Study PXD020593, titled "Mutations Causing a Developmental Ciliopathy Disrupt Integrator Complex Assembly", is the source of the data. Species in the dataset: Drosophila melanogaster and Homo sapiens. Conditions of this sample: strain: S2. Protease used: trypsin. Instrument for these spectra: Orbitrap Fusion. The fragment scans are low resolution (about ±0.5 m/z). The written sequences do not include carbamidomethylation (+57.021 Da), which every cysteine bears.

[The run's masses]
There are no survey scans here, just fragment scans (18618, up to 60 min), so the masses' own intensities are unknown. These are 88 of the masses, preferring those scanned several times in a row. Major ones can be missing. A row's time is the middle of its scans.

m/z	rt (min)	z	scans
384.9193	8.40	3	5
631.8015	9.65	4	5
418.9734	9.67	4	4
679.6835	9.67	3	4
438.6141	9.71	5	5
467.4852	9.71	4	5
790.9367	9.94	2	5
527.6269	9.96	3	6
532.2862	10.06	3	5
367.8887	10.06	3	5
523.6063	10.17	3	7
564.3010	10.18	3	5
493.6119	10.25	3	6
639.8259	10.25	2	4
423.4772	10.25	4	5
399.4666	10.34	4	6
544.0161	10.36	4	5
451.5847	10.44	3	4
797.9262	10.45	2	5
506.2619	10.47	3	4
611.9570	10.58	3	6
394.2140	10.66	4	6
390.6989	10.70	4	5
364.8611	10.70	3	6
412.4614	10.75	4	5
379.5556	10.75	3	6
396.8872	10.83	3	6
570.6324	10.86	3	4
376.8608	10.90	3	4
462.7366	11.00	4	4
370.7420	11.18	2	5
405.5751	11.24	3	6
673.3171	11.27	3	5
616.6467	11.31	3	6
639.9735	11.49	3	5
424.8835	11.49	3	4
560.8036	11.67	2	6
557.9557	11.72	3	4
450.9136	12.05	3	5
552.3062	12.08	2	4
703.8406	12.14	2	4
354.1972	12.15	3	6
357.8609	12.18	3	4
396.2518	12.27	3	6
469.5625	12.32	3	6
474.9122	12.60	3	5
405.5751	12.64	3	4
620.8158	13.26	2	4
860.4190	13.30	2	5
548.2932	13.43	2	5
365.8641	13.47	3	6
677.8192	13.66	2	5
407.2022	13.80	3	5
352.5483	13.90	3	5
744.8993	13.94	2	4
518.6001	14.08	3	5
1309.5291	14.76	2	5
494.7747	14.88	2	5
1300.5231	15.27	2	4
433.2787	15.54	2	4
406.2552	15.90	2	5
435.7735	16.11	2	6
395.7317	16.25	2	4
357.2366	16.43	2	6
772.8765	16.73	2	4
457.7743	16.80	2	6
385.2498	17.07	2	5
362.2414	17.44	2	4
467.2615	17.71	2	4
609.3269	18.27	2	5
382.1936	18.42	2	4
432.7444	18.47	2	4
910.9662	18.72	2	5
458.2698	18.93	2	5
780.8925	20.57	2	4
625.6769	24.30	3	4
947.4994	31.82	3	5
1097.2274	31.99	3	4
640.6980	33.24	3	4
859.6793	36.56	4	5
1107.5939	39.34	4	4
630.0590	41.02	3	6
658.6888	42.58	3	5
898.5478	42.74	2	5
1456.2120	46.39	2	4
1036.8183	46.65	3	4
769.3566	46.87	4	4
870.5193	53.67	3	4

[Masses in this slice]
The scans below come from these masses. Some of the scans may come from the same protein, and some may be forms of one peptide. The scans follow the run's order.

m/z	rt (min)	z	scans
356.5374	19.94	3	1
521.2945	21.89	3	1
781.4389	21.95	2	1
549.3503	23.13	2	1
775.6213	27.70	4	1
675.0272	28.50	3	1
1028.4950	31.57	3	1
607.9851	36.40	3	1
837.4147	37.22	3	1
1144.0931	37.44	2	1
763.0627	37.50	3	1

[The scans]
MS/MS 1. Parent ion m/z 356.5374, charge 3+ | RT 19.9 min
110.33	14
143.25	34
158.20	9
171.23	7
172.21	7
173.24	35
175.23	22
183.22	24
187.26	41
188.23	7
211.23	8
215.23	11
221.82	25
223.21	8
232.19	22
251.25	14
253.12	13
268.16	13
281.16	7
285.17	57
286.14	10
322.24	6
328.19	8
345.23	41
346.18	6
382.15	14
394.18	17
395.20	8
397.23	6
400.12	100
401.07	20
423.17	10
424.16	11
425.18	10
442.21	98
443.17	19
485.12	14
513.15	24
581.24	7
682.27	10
Sequence: FHDIIPLGR
Confidence in the match: 99%
Identified fragments: {"y1": 175.23, "y2": 232.19, "y3": 345.23, "y3 2+": 173.24, "y4": 442.21, "y4 2+": 221.82, "b2": 285.17, "b2 2+": 143.25, "b3": 400.12, "b4": 513.15, "y3-NH3": 328.19, "b3-H2O": 382.15, "b3 isotope": 401.07, "y4 isotope": 443.17}

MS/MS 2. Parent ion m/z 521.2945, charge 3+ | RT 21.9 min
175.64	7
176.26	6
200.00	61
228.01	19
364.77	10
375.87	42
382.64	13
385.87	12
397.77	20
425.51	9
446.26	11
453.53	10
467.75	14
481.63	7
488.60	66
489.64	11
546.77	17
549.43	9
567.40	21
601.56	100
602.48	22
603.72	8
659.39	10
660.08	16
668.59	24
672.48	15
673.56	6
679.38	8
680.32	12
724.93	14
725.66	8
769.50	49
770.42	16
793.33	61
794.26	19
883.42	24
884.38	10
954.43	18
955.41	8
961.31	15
Sequence: LIEDHANPALLSLR
Confidence in the match: 99%
Identified fragments: {"y4": 488.60, "y5": 601.56, "y6": 672.48, "y7": 769.50, "y8": 883.42, "y9": 954.43, "y10 2+": 546.77, "y10 3+": 364.77, "y12 2+": 668.59, "y13 2+": 724.93, "b6": 679.38, "b7": 793.33, "b9": 961.31, "b9 2+": 481.63, "y12-H2O 2+": 659.39, "y4 isotope": 489.64, "y5 isotope": 602.48, "y6 isotope": 673.56, "y7 isotope": 770.42, "b7 isotope": 794.26, "y8 isotope": 884.38, "y9 isotope": 955.41}

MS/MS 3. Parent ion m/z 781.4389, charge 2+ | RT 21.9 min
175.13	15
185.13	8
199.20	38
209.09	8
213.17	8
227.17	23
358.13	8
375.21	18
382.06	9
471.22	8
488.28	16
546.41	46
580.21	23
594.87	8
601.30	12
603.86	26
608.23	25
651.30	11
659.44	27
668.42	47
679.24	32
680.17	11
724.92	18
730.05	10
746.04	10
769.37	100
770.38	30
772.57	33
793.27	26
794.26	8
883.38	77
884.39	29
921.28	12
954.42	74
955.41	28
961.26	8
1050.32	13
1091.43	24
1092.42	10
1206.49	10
Same neutral mass as scan 2, at another charge and at about the same time. Recurring here: scan 2's y4, y5, y7, y8, y9, y10 2+, y12 2+ and y13 2+.
Sequence: LIEDHANPALLSLR
Confidence in the match: 99%
Identified fragments: {"y1": 175.13, "y3": 375.21, "y4": 488.28, "y5": 601.30, "y7": 769.37, "y8": 883.38, "y9": 954.42, "y10": 1091.43, "y10 2+": 546.41, "y11": 1206.49, "y11 2+": 603.86, "y12 2+": 668.42, "y13 2+": 724.92, "b2": 227.17, "b4": 471.22, "b5": 608.23, "b6": 679.24, "b7": 793.27, "b9": 961.26, "y3-NH3": 358.13, "y12-H2O 2+": 659.44, "b2-H2O": 209.09, "a2": 199.20, "a5": 580.21, "a6": 651.30, "p-H2O 2+": 772.57, "b6 isotope": 680.17, "y7 isotope": 770.38, "b7 isotope": 794.26, "y8 isotope": 884.39, "y9 isotope": 955.41, "y10 isotope": 1092.42}

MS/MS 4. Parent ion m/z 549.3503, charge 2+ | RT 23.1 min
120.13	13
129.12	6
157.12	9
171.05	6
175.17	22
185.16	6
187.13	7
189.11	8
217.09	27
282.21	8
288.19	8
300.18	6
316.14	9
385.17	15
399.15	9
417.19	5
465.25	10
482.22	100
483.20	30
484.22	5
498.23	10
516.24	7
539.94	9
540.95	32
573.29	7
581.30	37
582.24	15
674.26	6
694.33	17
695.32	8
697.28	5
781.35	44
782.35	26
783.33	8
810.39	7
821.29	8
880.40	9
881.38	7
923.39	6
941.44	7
Sequence: RQLIWLLR
Confidence in the match: 90%
Identified fragments: {"y1": 175.17, "y2": 288.19, "y7": 941.44, "b5": 697.28, "b6": 810.39, "y1-H2O": 157.12, "a1": 129.12}

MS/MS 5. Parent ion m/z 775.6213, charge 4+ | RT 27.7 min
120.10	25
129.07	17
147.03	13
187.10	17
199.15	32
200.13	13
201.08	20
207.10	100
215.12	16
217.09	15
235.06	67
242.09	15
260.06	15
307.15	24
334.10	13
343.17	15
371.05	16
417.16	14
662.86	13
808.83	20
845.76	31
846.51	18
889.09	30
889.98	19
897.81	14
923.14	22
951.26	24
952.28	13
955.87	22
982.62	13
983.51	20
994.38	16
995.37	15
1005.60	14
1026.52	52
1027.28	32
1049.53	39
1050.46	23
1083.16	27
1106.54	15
Sequence: SFVTLQMQISGLSDKEMHDM(+15.99)LSQAVCK
Confidence in the match: 70%
Could also be: SFVTLQMQISGLSDKEM(+15.99)HDMLSQAVCK - 20%
Localization is not certain.
Identified fragments under the best match: {"y1": 147.03, "y2": 307.15, "y15 2+": 897.81, "y18 2+": 1026.52, "y19 2+": 1083.16, "y21 3+": 808.83, "y24 3+": 923.14, "y25 3+": 955.87, "b2": 235.06, "b3": 334.10, "y1-H2O": 129.07, "y9-H2O": 1049.53, "b2-H2O": 217.09, "b4-H2O": 417.16, "a2": 207.10, "y23 3+ or y15-H2O 2+": 889.09, "F immonium": 120.10, "y9-H2O isotope": 1050.46}

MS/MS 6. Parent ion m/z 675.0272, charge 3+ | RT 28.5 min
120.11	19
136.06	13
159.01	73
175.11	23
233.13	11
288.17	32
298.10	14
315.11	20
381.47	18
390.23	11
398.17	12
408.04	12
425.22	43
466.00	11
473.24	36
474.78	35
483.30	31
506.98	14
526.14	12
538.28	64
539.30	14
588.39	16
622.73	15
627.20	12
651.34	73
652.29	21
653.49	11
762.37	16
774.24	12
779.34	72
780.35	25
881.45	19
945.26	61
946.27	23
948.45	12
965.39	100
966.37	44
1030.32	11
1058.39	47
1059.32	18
Sequence: M(+15.99)LHQTFNGIWQLLHIR
Confidence in the match: 98%
Identified fragments: {"y1": 175.11, "y2": 288.17, "y3": 425.22, "y4": 538.28, "y5": 651.34, "y6": 779.34, "y6 2+": 390.23, "y7": 965.39, "y7 2+": 483.30, "y14 3+": 588.39, "b3": 398.17, "b4": 526.14, "b5": 627.20, "b6": 774.24, "b8": 945.26, "b8 2+": 473.24, "b9": 1058.39, "b10 2+": 622.73, "y6-NH3": 762.37, "y7-NH3": 948.45, "a2": 233.13, "W immonium": 159.01, "y4 isotope": 539.30, "y5 isotope": 652.29, "y6 isotope": 780.35, "b8 isotope": 946.27, "y7 isotope": 966.37, "b9 isotope": 1059.32}

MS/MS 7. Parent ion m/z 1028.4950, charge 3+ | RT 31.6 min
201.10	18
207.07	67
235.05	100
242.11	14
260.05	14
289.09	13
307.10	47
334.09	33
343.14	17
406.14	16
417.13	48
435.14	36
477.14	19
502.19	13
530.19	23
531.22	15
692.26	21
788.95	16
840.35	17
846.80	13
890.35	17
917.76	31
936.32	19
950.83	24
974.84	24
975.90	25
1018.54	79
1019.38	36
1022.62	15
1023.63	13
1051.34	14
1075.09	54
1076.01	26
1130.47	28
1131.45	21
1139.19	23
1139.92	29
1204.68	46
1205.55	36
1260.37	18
Sequence: SFVTLQMQISGLSDKEMHDMLSQAVCK
Confidence in the match: 99%
Identified fragments: {"y2": 307.10, "y3": 406.14, "y4": 477.14, "y6": 692.26, "y8": 936.32, "y9": 1051.34, "y13 2+": 788.95, "y14 2+": 846.80, "y15 2+": 890.35, "y17 2+": 974.84, "y18 2+": 1018.54, "y19 2+": 1075.09, "y20 2+": 1139.19, "y21 2+": 1204.68, "y24 3+": 917.76, "b2": 235.05, "b3": 334.09, "b4": 435.14, "b20 2+": 1139.92, "y2-H2O": 289.09, "b4-H2O": 417.13, "b5-H2O": 530.19, "a2": 207.07, "p-H2O 3+": 1022.62}

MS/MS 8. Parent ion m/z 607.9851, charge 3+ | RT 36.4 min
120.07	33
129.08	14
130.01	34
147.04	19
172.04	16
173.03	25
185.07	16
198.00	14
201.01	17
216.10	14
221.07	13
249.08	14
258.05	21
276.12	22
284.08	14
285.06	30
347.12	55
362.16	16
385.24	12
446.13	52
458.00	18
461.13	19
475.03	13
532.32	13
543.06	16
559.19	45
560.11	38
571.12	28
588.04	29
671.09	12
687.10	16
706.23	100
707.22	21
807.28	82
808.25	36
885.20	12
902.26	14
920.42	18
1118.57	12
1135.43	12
Sequence: DGMNGIVTNLTFLVAEK
Confidence in the match: 99%
Identified fragments: {"y1": 147.04, "y2": 276.12, "y3": 347.12, "y4": 446.13, "y5": 559.19, "y6": 706.23, "y7": 807.28, "y8": 920.42, "y8 2+": 461.13, "y10": 1135.43, "b2": 173.03, "b5": 475.03, "b6": 588.04, "b7": 687.10, "b9": 902.26, "y1-H2O": 129.08, "y1-NH3": 130.01, "y2-H2O": 258.05, "b5-NH3": 458.00, "b6-NH3": 571.12, "F immonium": 120.07, "y6 isotope": 707.22, "y7 isotope": 808.25}

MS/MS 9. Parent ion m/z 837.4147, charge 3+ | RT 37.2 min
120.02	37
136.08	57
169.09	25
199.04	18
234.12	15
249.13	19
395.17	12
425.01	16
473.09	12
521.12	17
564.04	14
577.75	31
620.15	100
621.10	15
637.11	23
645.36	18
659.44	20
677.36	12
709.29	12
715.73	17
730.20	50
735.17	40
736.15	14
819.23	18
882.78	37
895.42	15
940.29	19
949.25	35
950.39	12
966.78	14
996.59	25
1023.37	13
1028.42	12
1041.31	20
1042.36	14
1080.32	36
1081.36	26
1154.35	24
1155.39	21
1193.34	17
Sequence: QHEEISIGFLYIMLTDPSMASK
Confidence in the match: 90%
Identified fragments: {"y2": 234.12, "y6": 620.15, "y7": 735.17, "y9": 949.25, "y10": 1080.32, "y11": 1193.34, "b5": 637.11, "b9": 1041.31, "b9 2+": 521.12, "b10": 1154.35, "b10 2+": 577.75, "b11 2+": 659.44, "b12 2+": 715.73, "b9-H2O": 1023.37, "b7-H2O or y8-NH3": 819.23, "F immonium": 120.02, "Y immonium": 136.08, "y6 isotope": 621.10, "y7 isotope": 736.15, "y9 isotope": 950.39, "b9 isotope": 1042.36, "y10 isotope": 1081.36, "b10 isotope": 1155.39}

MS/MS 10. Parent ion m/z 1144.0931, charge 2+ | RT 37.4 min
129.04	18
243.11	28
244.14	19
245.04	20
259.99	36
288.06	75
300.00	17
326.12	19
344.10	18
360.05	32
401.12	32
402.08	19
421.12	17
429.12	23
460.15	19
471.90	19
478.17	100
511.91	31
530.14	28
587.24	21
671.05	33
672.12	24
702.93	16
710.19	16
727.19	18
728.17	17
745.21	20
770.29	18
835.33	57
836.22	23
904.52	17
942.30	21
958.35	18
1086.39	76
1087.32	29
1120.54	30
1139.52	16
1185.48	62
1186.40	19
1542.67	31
Sequence: TWLETNPFLVQSTVYSFVR
Confidence in the match: 99%
Identified fragments: {"y3": 421.12, "y5": 671.05, "y6": 770.29, "y8": 958.35, "y9": 1086.39, "y10": 1185.48, "y13": 1542.67, "b2": 288.06, "b3": 401.12, "b4": 530.14, "b6": 745.21, "b6-H2O": 727.19, "a2": 259.99, "y9 isotope": 1087.32, "y10 isotope": 1186.40}

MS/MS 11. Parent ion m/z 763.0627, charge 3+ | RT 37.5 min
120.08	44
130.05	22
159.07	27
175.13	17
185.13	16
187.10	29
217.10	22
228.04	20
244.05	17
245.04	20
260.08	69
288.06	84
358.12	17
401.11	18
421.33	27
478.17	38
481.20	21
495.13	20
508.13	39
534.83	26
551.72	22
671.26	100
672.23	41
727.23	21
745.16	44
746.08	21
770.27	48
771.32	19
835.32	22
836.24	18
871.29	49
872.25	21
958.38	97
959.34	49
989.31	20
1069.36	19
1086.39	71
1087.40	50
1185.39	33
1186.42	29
Same neutral mass as scan 10, in a different charge state and at about the same time. Recurring here: scan 10's b2, b3, b6, y5, y6, y8, y9 and y10.
Sequence: TWLETNPFLVQSTVYSFVR
Confidence in the match: 99%
Identified fragments: {"y1": 175.13, "y4": 508.13, "y5": 671.26, "y6": 770.27, "y7": 871.29, "y8": 958.38, "y9": 1086.39, "y10": 1185.39, "b2": 288.06, "b3": 401.11, "b6": 745.16, "b8": 989.31, "b8 2+": 495.13, "b9 2+": 551.72, "y9-NH3": 1069.36, "y9-H2O 2+": 534.83, "b6-H2O": 727.23, "a2": 260.08, "F immonium": 120.08, "W immonium": 159.07, "y5 isotope": 672.23, "b6 isotope": 746.08, "y6 isotope": 771.32, "y7 isotope": 872.25, "y8 isotope": 959.34, "y9 isotope": 1087.40, "y10 isotope": 1186.42}

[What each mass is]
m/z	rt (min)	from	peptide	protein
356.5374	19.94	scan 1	FHDIIPLGR	IntS3
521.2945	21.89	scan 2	LIEDHANPALLSLR	IntS3
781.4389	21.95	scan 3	LIEDHANPALLSLR	IntS3
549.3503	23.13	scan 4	RQLIWLLR	IntS3
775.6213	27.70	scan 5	SFVTLQMQISGLSDKEMHDM(+15.99)LSQAVCK (site uncertain)	IntS3
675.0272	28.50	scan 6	M(+15.99)LHQTFNGIWQLLHIR	IntS3
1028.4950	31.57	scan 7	SFVTLQMQISGLSDKEMHDMLSQAVCK	IntS3
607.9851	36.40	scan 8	DGMNGIVTNLTFLVAEK	IntS3
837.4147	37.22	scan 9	QHEEISIGFLYIMLTDPSMASK	IntS3
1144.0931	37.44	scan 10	TWLETNPFLVQSTVYSFVR	IntS3
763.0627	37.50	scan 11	TWLETNPFLVQSTVYSFVR	IntS3

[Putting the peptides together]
- Scans 1, 2, 3, 4, 5, 6, 7, 8, 9, 10 and 11: 8 peptides of Integrator complex subunit 3 (IntS3, Q7PLS8). These scans cover residues 34-60, 63-84, 95-111, 121-128, 174-206, 221-229 and 257-272 of its 1068 residues.